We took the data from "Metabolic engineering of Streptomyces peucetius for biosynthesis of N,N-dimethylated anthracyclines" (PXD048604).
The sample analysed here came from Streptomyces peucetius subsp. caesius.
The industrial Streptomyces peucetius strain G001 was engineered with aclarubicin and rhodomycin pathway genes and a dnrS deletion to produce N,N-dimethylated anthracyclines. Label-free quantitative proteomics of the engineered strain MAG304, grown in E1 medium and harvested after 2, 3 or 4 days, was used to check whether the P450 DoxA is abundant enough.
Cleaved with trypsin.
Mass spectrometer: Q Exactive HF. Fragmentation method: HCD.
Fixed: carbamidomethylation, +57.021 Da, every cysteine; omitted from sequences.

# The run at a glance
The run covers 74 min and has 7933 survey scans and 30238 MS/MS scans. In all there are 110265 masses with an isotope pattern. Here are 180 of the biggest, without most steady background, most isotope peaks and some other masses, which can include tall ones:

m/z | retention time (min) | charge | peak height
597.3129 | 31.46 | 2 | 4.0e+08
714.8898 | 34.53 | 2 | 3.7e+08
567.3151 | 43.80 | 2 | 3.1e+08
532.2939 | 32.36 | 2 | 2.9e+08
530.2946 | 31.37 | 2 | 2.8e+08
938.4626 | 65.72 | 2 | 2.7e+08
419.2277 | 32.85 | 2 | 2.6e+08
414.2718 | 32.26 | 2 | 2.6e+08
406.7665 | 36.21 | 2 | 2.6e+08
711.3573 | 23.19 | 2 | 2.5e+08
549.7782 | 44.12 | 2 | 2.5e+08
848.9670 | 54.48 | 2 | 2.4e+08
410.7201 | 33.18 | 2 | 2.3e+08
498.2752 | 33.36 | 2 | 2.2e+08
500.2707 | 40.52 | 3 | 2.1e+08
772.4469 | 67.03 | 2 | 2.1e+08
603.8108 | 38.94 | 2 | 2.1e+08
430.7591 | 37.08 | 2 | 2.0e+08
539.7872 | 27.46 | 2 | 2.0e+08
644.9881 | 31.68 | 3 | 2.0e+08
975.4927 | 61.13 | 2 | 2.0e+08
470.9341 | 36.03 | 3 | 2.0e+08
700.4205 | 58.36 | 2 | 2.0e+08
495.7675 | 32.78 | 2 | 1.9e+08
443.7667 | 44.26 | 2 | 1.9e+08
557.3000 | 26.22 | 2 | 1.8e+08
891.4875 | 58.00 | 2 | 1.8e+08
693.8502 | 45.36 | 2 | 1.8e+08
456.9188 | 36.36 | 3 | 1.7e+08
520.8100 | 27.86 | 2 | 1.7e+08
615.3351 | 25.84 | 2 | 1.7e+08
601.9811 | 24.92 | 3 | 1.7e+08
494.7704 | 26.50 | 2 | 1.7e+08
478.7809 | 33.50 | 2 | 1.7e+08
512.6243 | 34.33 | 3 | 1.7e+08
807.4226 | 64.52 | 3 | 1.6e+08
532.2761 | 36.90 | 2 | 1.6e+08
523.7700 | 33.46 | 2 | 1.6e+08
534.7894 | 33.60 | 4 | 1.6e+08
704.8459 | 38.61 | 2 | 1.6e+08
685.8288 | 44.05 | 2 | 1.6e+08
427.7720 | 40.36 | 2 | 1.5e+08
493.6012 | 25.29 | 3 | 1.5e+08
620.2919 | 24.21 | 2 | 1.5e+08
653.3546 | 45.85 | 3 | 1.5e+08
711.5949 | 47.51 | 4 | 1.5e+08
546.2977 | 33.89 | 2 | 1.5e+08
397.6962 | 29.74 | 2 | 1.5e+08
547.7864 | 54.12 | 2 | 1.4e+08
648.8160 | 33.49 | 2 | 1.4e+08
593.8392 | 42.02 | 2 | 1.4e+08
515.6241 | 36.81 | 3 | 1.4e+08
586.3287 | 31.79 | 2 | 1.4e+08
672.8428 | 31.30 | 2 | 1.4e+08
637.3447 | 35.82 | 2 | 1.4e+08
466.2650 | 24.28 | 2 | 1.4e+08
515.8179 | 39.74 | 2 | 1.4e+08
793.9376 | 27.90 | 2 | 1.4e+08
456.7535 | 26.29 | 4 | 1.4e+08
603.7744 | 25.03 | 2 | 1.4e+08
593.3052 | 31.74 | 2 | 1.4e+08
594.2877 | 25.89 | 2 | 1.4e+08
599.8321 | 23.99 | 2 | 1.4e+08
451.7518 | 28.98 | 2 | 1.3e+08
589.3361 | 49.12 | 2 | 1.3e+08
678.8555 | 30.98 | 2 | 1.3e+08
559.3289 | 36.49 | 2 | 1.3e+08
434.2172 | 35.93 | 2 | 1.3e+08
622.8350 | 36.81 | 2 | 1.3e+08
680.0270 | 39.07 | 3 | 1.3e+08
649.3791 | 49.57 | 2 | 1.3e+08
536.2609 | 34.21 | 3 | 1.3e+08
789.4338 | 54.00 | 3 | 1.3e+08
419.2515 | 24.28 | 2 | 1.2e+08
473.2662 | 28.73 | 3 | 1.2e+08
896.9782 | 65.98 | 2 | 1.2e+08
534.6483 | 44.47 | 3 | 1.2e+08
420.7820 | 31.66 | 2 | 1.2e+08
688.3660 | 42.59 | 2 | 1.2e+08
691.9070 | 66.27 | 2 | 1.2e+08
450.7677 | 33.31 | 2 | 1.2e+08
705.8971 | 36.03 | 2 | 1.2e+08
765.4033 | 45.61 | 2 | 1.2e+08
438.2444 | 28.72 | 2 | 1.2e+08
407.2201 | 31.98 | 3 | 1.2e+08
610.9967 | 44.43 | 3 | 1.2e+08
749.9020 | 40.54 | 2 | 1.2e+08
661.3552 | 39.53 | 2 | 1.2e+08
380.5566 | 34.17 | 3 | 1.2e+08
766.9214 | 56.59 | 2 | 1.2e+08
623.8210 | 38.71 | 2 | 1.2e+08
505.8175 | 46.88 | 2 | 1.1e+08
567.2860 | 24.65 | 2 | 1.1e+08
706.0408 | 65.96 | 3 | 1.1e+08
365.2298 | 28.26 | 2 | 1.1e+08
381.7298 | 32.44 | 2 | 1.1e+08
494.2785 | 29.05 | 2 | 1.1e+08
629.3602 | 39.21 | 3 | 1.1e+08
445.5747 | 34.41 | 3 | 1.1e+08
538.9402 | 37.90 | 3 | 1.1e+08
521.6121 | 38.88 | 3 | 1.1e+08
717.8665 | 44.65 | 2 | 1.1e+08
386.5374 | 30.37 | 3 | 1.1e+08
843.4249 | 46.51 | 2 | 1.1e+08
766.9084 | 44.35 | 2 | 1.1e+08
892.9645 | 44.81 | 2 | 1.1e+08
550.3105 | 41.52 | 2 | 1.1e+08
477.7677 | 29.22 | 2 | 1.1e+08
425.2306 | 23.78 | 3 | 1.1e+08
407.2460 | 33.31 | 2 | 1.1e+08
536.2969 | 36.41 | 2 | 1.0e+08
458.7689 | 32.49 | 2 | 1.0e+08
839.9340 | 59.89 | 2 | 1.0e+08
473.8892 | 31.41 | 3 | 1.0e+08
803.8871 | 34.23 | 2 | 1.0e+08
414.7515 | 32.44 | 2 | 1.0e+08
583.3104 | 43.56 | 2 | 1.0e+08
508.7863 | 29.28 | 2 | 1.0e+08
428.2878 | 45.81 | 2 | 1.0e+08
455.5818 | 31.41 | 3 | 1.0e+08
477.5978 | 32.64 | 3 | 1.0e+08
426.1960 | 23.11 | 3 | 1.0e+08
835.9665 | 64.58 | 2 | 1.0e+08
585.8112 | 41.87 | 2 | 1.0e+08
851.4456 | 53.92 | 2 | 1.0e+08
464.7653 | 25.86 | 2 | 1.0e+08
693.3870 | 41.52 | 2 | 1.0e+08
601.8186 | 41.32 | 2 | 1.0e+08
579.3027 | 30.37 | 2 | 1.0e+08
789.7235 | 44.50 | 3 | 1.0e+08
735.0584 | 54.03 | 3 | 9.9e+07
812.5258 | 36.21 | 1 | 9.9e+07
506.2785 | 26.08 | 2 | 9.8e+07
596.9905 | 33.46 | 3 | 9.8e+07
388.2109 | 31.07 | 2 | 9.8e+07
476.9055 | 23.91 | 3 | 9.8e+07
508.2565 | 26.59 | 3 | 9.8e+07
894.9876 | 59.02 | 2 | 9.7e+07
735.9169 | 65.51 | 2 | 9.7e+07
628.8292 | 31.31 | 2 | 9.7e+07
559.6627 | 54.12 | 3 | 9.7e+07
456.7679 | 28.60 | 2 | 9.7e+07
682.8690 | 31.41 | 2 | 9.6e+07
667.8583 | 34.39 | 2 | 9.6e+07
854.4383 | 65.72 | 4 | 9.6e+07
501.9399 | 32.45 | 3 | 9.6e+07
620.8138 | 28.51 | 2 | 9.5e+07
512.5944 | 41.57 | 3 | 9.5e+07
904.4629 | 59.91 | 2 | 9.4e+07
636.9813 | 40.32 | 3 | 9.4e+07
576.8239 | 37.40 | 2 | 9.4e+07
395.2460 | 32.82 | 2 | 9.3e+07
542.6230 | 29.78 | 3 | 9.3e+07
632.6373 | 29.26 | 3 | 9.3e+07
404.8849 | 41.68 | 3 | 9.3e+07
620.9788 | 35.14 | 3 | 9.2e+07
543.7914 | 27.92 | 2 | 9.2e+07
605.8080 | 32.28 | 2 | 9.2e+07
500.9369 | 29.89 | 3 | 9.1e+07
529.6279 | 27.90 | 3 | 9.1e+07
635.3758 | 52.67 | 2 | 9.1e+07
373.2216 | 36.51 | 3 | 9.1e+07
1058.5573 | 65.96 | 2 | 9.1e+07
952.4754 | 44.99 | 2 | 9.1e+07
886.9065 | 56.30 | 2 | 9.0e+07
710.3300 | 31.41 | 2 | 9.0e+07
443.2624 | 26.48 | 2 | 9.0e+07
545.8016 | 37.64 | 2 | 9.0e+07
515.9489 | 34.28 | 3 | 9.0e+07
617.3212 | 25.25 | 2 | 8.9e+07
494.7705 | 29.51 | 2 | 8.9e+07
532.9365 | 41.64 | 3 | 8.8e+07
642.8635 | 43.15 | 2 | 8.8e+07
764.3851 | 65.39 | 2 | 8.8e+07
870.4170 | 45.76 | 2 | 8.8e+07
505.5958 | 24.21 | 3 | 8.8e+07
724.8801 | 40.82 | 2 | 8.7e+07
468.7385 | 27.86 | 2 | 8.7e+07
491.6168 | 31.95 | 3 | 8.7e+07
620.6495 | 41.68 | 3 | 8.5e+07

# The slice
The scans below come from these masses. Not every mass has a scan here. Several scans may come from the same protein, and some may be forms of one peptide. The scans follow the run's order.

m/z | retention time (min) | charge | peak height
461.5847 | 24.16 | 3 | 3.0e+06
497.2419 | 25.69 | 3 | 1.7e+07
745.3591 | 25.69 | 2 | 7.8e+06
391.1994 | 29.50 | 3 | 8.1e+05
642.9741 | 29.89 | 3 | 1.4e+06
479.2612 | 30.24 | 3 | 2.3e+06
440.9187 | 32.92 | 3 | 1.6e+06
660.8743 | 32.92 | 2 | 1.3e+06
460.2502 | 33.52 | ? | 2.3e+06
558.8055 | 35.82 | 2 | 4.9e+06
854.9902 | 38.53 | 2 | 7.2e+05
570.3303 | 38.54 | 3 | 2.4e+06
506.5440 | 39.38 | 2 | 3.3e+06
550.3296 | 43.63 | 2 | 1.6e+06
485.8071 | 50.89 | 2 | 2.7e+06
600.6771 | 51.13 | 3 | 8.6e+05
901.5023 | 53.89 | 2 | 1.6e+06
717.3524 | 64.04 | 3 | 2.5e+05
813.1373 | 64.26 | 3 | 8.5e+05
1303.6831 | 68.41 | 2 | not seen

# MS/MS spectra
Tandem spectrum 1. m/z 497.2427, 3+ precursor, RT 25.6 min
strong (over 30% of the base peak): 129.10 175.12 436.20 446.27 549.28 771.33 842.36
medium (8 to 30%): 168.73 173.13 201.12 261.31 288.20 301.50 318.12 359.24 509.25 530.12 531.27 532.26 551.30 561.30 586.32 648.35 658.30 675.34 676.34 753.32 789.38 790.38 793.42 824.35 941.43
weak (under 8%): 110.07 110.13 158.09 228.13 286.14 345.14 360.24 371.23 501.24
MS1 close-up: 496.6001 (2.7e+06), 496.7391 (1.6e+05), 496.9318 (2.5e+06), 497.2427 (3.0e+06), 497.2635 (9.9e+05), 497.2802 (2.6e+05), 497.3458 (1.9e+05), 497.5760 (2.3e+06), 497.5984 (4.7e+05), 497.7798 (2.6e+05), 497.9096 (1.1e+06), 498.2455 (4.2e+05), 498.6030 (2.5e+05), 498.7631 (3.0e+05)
Putative IDs:
1) EGRPSEDAVLTCR	0.90
Assignments: y1-NH3 158.09, y1 175.12, DAV internal 286.14, y2-NH3 318.12, y3 436.20, b5-H2O 509.25, y4-H2O 531.27, y4-NH3 532.26, y4 549.28, y5 648.35, b12(2+) 658.30, b7-H2O 753.32, b7 771.33, b8-H2O 824.35, b9 941.43

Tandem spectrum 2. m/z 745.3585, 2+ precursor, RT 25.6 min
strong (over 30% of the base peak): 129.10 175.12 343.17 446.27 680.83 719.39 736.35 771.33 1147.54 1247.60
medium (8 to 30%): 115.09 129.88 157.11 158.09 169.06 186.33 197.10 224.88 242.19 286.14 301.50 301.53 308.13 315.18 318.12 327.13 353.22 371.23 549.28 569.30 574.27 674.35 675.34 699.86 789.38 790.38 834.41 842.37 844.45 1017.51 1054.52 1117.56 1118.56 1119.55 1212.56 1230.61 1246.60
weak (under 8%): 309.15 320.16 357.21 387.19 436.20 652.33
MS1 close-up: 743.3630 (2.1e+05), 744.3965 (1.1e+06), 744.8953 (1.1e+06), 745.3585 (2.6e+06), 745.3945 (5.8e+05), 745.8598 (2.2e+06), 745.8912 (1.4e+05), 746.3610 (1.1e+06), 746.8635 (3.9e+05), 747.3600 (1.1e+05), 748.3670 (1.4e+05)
Same neutral mass as scan 1, in a different charge state and at about the same time. Shared peaks include scan 1's b7, y1, y3 and y4.
Putative IDs:
1) EGRPSEDAVLTCR	0.99
Assignments: y1-H2O 157.11, y1-NH3 158.09, b2-H2O 169.06, y1 175.12, DAV internal 286.14, a3 315.18, y2-NH3 318.12, b3 343.17, y3 436.20, y4 549.28, y10(2+) 574.27, y11(2+) 652.33, y12(2+) 680.83, y6 719.39, parent-H2O(2+) 736.35, b7 771.33, y7 834.41, b8 842.37, b10 1054.52, y10 1147.54

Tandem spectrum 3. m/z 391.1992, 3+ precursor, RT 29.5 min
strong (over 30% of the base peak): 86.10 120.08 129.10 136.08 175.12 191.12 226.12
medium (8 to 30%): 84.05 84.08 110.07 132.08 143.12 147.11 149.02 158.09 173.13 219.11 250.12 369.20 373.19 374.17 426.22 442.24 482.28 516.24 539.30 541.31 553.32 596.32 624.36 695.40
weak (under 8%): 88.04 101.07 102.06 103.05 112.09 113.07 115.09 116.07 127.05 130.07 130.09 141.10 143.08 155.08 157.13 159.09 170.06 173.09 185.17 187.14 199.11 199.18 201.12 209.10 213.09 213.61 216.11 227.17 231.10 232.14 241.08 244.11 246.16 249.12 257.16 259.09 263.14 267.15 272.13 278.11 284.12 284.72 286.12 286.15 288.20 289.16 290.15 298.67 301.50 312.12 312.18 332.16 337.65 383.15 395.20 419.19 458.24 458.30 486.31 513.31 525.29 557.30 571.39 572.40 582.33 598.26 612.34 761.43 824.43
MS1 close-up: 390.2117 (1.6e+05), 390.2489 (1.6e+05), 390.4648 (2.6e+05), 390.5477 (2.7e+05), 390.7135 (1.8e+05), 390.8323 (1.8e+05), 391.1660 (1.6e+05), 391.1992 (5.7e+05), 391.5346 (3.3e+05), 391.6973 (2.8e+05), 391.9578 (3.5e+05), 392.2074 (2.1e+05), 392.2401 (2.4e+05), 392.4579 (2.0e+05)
Putative IDs:
1) AFEEAAALGHR	0.99
Assignments: imm. E-H2O 84.05, imm. L/I 86.10, imm. E 102.06, imm. H 110.07, imm. R-NH3 112.09, imm. F 120.08, y1-NH3 158.09, y1 175.12, a2 191.12, b2 219.11, y2 312.18, y3 369.20, y4 482.28, y5 553.32, y6 624.36, y7 695.40, y8 824.43

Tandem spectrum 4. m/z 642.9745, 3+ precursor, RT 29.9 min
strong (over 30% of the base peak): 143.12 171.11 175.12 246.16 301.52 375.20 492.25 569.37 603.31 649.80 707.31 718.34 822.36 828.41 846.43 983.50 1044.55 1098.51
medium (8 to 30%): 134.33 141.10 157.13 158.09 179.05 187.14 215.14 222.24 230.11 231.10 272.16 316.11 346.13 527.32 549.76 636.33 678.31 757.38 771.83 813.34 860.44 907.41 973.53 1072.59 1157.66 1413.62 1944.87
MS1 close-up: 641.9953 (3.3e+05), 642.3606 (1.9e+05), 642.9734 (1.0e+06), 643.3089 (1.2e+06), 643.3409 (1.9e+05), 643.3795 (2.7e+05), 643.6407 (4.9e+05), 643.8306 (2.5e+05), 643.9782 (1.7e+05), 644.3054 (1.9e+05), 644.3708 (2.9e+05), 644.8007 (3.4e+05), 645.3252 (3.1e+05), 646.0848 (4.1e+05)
Putative IDs:
1) LGLTEDAEDHKDLDEAR	0.99
Protein: DUF1844 domain-containing protein (OGH68_06675, A0ABY6I2H4)
Assignments: a2 143.12, y1-NH3 158.09, b2 171.11, y1 175.12, LT-CO internal 187.14, LT internal 215.14, TE internal 231.10, y2 246.16, GLT internal 272.16, EDA internal 316.11, TED internal 346.13, y3 375.20, y8(2+) 492.25, y9(2+) 549.76, y5 603.31, y11(2+) 649.80, y12(2+) 707.31, y6 718.34, y13(2+) 771.83, y14-H2O(2+) 813.34, y14(2+) 822.36, y7-H2O 828.41, y7 846.43, y16(2+) 907.41, y8 983.50, y9 1098.51, y12 1413.62

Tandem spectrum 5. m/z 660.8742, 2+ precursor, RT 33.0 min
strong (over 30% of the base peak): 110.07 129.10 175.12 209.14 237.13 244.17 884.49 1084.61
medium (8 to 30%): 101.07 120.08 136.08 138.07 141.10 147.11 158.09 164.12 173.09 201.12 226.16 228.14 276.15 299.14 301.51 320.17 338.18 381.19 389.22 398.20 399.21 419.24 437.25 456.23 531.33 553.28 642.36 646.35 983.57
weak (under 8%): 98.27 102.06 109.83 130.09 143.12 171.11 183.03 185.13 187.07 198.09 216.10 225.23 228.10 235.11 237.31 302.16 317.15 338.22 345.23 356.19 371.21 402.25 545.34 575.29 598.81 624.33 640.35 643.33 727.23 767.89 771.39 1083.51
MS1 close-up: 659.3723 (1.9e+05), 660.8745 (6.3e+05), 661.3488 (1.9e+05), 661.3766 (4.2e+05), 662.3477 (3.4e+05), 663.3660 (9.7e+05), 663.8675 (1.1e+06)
Putative IDs:
1) HVTVPVIASGGAGR	0.90
Protein: Imidazole glycerol phosphate synthase subunit HisF (hisF, A0ABY6I3N0)
Assignments: imm. H 110.07, y1-NH3 158.09, y1 175.12, IA internal 185.13, VT internal 201.12, a2 209.14, b2 237.13, b3-H2O 320.17, b3 338.18, b4-H2O 419.24, b4 437.25, y7 575.29, y10 884.49, y11 983.57, y12 1084.61

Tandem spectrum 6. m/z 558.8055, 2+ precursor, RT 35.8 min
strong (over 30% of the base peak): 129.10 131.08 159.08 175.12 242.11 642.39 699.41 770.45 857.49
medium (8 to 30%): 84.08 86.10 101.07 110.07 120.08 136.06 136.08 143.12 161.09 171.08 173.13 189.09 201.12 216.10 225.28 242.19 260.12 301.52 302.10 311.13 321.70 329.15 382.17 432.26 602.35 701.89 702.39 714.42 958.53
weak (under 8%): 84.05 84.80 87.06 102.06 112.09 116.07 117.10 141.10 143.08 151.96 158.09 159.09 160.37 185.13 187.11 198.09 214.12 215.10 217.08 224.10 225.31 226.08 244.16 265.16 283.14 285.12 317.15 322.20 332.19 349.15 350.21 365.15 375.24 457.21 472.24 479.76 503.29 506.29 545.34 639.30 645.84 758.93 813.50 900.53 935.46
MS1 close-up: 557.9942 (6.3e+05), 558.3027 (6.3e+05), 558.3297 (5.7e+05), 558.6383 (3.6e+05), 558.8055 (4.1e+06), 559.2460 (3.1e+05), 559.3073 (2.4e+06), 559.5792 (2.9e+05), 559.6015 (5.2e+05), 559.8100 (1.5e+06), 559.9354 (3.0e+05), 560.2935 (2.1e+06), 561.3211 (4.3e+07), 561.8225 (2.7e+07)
Putative IDs:
1) SATSAGPLGSLR	0.99
Assignments: imm. L/I 86.10, imm. R-NH3 112.09, a2 131.08, y1-NH3 158.09, b2 159.08, TS-CO internal 161.09, TS-H2O internal 171.08, SL-CO internal 173.13, y1 175.12, TS internal 189.09, SAG-H2O internal 198.09, SL internal 201.12, SAG internal 216.10, b3-H2O 242.11, b3 260.12, TSAG internal 317.15, y6(2+) 321.70, b4-H2O 329.15, y7(2+) 350.21, y3 375.24, y4 432.26, b6-H2O 457.21, y11-H2O(2+) 506.29, y5 545.34, y6 642.39, y7 699.41, y8 770.45, y9 857.49, y10 958.53

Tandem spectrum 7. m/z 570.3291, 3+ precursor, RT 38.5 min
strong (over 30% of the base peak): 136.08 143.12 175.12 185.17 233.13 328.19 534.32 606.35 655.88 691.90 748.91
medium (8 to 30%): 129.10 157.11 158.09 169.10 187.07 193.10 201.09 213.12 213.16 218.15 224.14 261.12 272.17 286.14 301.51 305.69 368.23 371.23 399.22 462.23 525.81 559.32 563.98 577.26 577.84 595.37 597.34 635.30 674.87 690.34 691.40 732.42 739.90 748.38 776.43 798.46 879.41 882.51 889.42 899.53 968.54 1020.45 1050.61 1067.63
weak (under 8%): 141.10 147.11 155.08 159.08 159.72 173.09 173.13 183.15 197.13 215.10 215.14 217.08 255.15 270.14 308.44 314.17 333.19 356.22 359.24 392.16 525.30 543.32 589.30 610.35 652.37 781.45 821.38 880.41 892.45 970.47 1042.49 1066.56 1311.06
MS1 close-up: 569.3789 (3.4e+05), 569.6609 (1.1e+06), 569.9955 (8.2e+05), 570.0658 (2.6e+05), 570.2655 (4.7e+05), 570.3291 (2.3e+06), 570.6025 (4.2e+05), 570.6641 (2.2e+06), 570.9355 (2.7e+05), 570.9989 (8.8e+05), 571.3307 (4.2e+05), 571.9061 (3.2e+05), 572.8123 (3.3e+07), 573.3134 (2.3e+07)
Putative IDs:
1) LVDAVGSPATSVALRPR	0.99
Assignments: PA-CO internal 141.10, AT-H2O internal 155.08, y1-H2O 157.11, y1-NH3 158.09, DA-CO internal 159.08, PA internal 169.10, AT internal 173.09, y1 175.12, a2 185.17, DA internal 187.07, b2 213.16, VD internal 215.10, y2-NH3 255.15, PAT internal 270.14, y2 272.17, VDA internal 286.14, b3 328.19, b4 399.22, y10-NH3(2+) 525.81, y10(2+) 534.32, y11(2+) 577.84, y5-NH3 595.37, y12-H2O(2+) 597.34, y12(2+) 606.35, y13(2+) 655.88, y14(2+) 691.40, y14(2+)+i 691.90, y15-H2O(2+) 739.90, y15(2+) 748.91, y8-NH3 882.51, y10-NH3 1050.61, y10 1067.63

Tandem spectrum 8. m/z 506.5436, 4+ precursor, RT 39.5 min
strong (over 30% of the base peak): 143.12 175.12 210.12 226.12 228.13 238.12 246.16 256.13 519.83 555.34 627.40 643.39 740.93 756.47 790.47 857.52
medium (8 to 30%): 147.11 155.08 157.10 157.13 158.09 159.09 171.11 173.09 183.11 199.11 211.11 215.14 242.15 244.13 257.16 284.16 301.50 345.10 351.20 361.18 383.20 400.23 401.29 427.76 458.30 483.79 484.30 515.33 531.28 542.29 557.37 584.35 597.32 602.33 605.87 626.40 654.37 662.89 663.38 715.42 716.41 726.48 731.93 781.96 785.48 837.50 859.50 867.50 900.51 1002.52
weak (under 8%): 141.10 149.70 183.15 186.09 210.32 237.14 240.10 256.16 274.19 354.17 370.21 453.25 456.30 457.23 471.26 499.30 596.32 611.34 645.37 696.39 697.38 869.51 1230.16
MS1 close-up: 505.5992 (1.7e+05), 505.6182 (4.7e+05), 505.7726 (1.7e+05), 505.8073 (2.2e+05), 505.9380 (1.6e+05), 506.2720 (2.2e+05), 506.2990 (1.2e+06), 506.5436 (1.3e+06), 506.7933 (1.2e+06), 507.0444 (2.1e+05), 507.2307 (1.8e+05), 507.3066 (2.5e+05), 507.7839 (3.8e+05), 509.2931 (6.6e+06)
Putative IDs:
1) AGADKVGVNTAAIARPELIR isolated at M+1	0.99
Protein: Imidazole glycerol phosphate synthase subunit HisF (hisF, A0ABY6I3N0)
Assignments: y1-NH3 158.09, y1 175.12, TAA-H2O internal 226.12, TAA internal 244.13, VGVN internal 370.21, y3 401.29, y7(2+) 427.76, y8(2+) 484.30, y9(2+) 519.83, b6 542.29, y10(2+) 555.34, y11(2+) 605.87, b14-H2O(2+) 611.34, y12-NH3(2+) 654.37, y12(2+) 662.89, y14-H2O(2+) 731.93, y14(2+) 740.93, y15-NH3(2+) 781.96, y15(2+) 790.47, y7-NH3 837.50

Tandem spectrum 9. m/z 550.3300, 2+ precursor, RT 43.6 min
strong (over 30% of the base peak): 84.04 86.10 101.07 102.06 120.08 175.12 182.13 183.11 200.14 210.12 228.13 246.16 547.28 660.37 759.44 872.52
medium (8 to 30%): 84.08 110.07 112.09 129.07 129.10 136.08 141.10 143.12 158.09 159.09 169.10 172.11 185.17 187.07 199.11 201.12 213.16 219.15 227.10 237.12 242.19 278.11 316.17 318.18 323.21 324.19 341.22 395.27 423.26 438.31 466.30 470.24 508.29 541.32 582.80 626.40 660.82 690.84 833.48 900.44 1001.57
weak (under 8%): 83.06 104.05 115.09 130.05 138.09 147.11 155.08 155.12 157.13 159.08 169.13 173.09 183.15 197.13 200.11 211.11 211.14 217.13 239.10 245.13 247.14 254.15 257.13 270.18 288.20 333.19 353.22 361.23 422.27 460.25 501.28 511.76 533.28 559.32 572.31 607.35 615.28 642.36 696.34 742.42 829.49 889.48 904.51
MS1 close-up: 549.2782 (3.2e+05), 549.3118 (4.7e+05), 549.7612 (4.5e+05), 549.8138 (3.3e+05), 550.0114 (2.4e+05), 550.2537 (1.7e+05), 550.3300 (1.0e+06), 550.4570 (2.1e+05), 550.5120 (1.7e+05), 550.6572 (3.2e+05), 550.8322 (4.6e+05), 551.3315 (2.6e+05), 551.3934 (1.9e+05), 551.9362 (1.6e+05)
Putative IDs:
1) QVLVLSVDAR	0.99
Protein: Imidazole glycerol phosphate synthase subunit HisF (hisF, A0ABY6I3N0)
Assignments: imm. Q-NH3 84.04, imm. L/I 86.10, a1 101.07, imm. R-NH3 112.09, y1-NH3 158.09, DA-CO internal 159.08, y1 175.12, LS-H2O internal 183.11, VL-CO internal 185.17, DA internal 187.07, a2 200.14, LS internal 201.12, b2-H2O 210.12, b2-NH3 211.11, VL internal 213.16, b2 228.13, y2 246.16, b3-H2O 323.21, b3-NH3 324.19, b3 341.22, b4-H2O 422.27, b4-NH3 423.26, y4 460.25, parent-H2O(2+) 541.32, y5 547.28, y6-H2O 642.36, y6 660.37, y7 759.44, y8 872.52

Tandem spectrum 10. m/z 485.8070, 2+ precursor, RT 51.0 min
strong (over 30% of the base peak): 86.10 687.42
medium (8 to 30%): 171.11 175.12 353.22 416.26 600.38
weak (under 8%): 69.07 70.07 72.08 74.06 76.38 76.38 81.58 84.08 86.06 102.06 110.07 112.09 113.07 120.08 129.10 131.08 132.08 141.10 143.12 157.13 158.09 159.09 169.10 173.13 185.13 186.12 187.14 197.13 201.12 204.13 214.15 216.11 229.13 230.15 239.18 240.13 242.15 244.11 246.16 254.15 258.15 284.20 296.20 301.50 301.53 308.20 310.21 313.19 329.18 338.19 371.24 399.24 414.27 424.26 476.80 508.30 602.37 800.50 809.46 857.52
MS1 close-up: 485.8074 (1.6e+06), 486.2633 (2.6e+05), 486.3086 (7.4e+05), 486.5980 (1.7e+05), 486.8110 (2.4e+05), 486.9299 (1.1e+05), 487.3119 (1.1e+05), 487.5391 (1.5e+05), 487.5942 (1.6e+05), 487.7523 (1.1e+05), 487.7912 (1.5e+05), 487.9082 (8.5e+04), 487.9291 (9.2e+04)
Putative IDs:
1) LGISIAGLAR	0.99
Assignments: imm. L/I 86.10, imm. R-NH3 112.09, a2 143.12, IA-CO internal 157.13, y1-NH3 158.09, b2 171.11, IS-CO internal 173.13, y1 175.12, IA internal 185.13, IS internal 201.12, y2-NH3 229.13, GIS-H2O internal 240.13, IAG internal 242.15, y2 246.16, GIS internal 258.15, b3 284.20, AGLA internal 313.19, SIAG internal 329.18, b4-H2O 353.22, y4-NH3 399.24, y4 416.26, parent-H2O(2+) 476.80, y6 600.38, y7 687.42, y8 800.50, y9 857.52

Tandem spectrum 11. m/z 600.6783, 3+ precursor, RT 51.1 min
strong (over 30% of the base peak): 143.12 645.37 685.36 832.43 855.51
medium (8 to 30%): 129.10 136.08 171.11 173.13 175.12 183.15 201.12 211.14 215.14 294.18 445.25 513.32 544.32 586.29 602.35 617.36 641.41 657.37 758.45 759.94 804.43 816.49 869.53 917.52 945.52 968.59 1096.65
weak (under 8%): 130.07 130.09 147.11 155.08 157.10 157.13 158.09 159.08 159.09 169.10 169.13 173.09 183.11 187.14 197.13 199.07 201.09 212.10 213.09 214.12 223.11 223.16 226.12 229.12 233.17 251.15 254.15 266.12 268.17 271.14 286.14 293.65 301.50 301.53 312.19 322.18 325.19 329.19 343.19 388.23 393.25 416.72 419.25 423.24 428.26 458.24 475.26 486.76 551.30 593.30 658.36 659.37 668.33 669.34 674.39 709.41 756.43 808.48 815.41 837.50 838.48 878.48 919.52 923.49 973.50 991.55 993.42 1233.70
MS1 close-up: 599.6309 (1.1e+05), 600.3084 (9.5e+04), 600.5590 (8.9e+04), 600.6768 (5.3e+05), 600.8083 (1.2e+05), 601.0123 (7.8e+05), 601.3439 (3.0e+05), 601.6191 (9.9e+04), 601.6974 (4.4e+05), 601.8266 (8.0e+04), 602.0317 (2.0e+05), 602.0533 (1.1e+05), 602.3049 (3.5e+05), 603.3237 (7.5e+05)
Putative IDs:
1) RTAEQVFIPLTVGGGVR	0.99
Protein: Imidazole glycerol phosphate synthase subunit HisF (hisF, A0ABY6I3N0)
Assignments: VG-CO internal 129.10, TA-H2O internal 155.08, VG internal 157.10, y1-NH3 158.09, TA internal 173.09, TV-CO internal 173.13, y1 175.12, TV-H2O internal 183.11, IP-CO internal 183.15, LT-CO internal 187.14, LT-H2O internal 197.13, AE internal 201.09, TV internal 201.12, IP internal 211.14, VGG internal 214.12, LT internal 215.14, VGGG internal 271.14, b5(2+) 293.65, PLT-H2O internal 294.18, PLT internal 312.19, b3 329.19, b6(2+) 343.19, y4 388.23, b7(2+) 416.72, y9-H2O(2+) 419.25, y9(2+) 428.26, y5 445.25, b4 458.24, y6 544.32, b5 586.29, y7 645.37, b6-NH3 668.33, b6 685.36, y8 758.45, a7 804.43, b7-NH3 815.41, b7 832.43, y9-H2O 837.50, y9-NH3 838.48, y9 855.51, a8 917.52, b8 945.52, y10 968.59

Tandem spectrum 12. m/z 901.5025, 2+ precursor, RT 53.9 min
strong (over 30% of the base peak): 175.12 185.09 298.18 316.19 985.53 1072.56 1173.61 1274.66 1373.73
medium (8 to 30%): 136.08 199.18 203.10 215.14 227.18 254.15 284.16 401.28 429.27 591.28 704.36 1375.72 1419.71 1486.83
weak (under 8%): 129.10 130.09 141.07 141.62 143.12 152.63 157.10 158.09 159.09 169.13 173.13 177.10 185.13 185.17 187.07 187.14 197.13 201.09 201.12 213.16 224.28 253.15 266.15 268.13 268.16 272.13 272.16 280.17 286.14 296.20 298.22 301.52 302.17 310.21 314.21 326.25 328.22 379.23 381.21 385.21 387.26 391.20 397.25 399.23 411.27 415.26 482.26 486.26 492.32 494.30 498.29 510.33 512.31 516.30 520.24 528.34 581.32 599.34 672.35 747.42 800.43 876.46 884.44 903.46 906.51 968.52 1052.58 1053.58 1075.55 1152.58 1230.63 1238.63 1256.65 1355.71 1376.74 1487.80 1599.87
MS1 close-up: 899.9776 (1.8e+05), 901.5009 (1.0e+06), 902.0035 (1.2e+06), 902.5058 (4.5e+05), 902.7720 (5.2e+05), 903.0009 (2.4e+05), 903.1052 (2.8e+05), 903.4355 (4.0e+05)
Putative IDs:
1) TTLIVTTSPALLAETDR	0.99
Assignments: y1-NH3 158.09, VT-CO internal 173.13, y1 175.12, b2-H2O 185.09, AL internal 185.13, IV-CO internal 185.17, TL-CO internal 187.14, TL-H2O internal 197.13, LI-CO internal 199.18, AE internal 201.09, VT internal 201.12, b2 203.10, IV internal 213.16, TL internal 215.14, LI internal 227.18, TSP-H2O internal 268.13, VTT-H2O internal 284.16, TSP internal 286.14, IVT-H2O internal 296.20, b3-H2O 298.18, ALL internal 298.22, VTT internal 302.17, TLI-H2O internal 310.21, IVT internal 314.21, b3 316.19, LIV internal 326.25, TLI internal 328.22, y3 391.20, a4 401.28, b4-H2O 411.27, IVTT internal 415.26, b4 429.27, b5-H2O 510.33, y4 520.24, b5 528.34, y5 591.28, y6 704.36, y9-NH3 968.52, y9 985.53, y10 1072.56, y11 1173.61, y12-H2O 1256.65, y12 1274.66, y13-H2O 1355.71, y13 1373.73, y14 1486.83

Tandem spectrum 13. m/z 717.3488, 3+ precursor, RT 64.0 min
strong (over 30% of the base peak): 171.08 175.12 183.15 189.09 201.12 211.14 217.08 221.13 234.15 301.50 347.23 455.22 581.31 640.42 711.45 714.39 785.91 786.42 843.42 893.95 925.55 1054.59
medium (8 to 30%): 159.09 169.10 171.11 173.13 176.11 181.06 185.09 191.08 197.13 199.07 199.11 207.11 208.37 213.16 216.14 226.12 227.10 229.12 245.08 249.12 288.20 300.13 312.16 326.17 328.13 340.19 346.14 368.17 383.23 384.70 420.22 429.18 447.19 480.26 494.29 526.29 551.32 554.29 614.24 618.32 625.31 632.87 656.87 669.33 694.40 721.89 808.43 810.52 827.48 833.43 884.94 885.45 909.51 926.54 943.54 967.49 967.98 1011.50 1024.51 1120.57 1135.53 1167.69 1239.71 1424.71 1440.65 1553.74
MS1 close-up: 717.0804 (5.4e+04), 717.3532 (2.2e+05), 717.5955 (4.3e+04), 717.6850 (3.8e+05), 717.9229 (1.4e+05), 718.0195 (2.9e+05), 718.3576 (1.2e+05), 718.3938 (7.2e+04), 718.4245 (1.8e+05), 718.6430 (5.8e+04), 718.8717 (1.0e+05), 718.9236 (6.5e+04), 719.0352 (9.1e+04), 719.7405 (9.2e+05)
Putative IDs:
1) ESFTDEETERVLYGFLSK	0.99
Assignments: a2 189.09, b2-H2O 199.07, y2-H2O 216.14, b2 217.08, y2 234.15, b3-H2O 346.14, y3 347.23, b4-H2O 447.19, y4 494.29, y5 551.32, y11(2+) 656.87, y6 714.39, y13(2+) 785.91, y7 827.48, y14(2+) 843.42, y15-H2O(2+) 884.94, y15(2+) 893.95, y8-NH3 909.51, y8 926.54, y16(2+) 967.49
Likely interfering peptide: GLPLEDVAPAALLR, charge 2, m/z 717.92; its peaks: b2 171.11, y1 175.12, y2 288.20, y6 640.42, y7 711.45, y8 810.52, y9 925.55, y10 1054.59

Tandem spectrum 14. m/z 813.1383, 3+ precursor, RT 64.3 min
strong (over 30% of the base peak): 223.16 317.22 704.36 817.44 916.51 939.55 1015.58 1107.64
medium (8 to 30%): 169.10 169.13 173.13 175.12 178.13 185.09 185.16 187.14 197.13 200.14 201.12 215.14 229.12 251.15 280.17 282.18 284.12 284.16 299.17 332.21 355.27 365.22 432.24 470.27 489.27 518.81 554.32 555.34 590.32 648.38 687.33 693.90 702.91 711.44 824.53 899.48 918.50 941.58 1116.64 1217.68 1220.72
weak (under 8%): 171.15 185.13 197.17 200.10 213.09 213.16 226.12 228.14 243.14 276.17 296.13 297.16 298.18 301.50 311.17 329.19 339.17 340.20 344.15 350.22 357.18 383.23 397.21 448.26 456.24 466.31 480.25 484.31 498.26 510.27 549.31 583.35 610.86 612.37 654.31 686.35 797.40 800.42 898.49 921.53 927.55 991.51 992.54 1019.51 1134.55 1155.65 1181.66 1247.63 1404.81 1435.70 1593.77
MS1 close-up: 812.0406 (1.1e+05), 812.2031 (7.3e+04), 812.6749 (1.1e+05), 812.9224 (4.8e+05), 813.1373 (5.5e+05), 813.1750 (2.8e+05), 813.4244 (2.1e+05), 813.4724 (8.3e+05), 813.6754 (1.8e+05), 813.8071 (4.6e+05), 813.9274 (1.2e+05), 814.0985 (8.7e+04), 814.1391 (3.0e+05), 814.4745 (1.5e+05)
Putative IDs:
1) KLIEAGVLDPALTTVVLNTGDGLK	0.99
Assignments: PA internal 169.10, b3-H2O(2+) 169.13, TV-CO internal 173.13, DP-CO internal 185.09, AL internal 185.13, VL-CO internal 185.16, LT-CO internal 187.14, LT-H2O internal 197.13, LN-CO internal 200.14, TV internal 201.12, DP internal 213.09, VL internal 213.16, LT internal 215.14, LN internal 228.14, LD internal 229.12, IE internal 243.14, PAL internal 282.18, DPA internal 284.12, b6-NH3(2+) 298.18, y3 317.22, b3 355.27, EAGV internal 357.18, LDPA internal 397.21, y4 432.24, b4-H2O 466.31, b4 484.31, y5 489.27, b10(2+) 518.81, b11(2+) 554.32, b5 555.34, PALTTV internal 583.35, y6 590.32, b12(2+) 610.86, b6 612.37, y7-H2O 686.35, y7-NH3 687.33, b14-H2O(2+) 702.91, y7 704.36, b7 711.44, y8-NH3 800.42, y8 817.44, b8 824.53, y9-H2O 898.49, y9-NH3 899.48, y9 916.51, b9-H2O 921.53, b9 939.55, y10 1015.58, b11 1107.64, y11 1116.64, y12 1217.68, b12 1220.72, b14-H2O 1404.81
Likely interfering peptide: HIVAQVIDDIAGHTLASASTLDTSIRGGEGDK, charge 4, m/z 812.67; its peaks: b2 251.15, b3 350.22, b5 549.31, b6 648.38, b9 991.51, y10 1019.51, y11 1134.55, y12 1247.63, y14 1435.70, y16 1593.77

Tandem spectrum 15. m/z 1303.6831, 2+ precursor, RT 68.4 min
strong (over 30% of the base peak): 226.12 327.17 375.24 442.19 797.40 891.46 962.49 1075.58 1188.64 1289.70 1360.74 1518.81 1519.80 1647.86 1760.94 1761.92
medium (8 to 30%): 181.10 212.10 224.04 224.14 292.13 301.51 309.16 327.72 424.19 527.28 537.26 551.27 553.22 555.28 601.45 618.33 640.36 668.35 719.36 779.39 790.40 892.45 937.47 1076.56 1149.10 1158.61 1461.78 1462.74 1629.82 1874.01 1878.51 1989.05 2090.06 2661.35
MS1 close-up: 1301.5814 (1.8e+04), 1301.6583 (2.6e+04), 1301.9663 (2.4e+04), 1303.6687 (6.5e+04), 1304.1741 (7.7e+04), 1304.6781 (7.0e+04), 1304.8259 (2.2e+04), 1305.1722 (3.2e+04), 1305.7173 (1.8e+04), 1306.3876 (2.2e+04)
Putative IDs:
1) YQPQTDLLEGTATLLATATQDLSR	0.90
Assignments: QP internal 226.12, b2 292.13, PQT-H2O internal 309.16, PQT internal 327.17, y3 375.24, PQTD internal 442.19, PQTDL internal 555.28, y5 618.33, y6 719.36, y7 790.40, y8 891.46, y9 962.49, y10 1075.58, y22-H2O(2+) 1149.10, y11 1188.64, y12 1289.70, y13 1360.74, y14 1461.78, y15 1518.81, y16-H2O 1629.82, y16 1647.86, y17 1760.94, y18 1874.01, b19 1989.05, y20 2090.06

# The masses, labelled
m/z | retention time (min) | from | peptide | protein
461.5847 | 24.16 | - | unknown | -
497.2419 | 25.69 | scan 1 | EGRPSEDAVLTCR | -
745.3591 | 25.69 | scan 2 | EGRPSEDAVLTCR | -
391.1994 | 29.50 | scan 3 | AFEEAAALGHR | -
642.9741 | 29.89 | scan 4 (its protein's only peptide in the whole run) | LGLTEDAEDHKDLDEAR | DUF1844 domain-containing protein (A0ABY6I2H4) (rests on one peptide)
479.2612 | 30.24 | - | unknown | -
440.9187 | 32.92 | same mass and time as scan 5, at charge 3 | HVTVPVIASGGAGR | hisF
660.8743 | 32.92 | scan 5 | HVTVPVIASGGAGR | hisF
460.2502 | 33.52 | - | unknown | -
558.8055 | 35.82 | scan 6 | SATSAGPLGSLR | -
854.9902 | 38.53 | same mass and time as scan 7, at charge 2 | LVDAVGSPATSVALRPR | -
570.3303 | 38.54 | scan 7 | LVDAVGSPATSVALRPR | -
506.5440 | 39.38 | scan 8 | AGADKVGVNTAAIARPELIR isolated at M+1 | hisF
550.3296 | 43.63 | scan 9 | QVLVLSVDAR | hisF
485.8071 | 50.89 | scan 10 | LGISIAGLAR | -
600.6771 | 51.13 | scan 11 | RTAEQVFIPLTVGGGVR | hisF
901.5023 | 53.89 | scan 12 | TTLIVTTSPALLAETDR | -
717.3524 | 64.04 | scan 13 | ESFTDEETERVLYGFLSK | -
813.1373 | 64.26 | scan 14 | KLIEAGVLDPALTTVVLNTGDGLK | -
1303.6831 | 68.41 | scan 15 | YQPQTDLLEGTATLLATATQDLSR | -

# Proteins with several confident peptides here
- Scans 5, 8, 9 and 11: 4 peptides of Imidazole glycerol phosphate synthase subunit HisF (hisF, A0ABY6I3N0). These scans cover residues 69-85, 96-115, 124-133 and 195-208 of its 251 residues.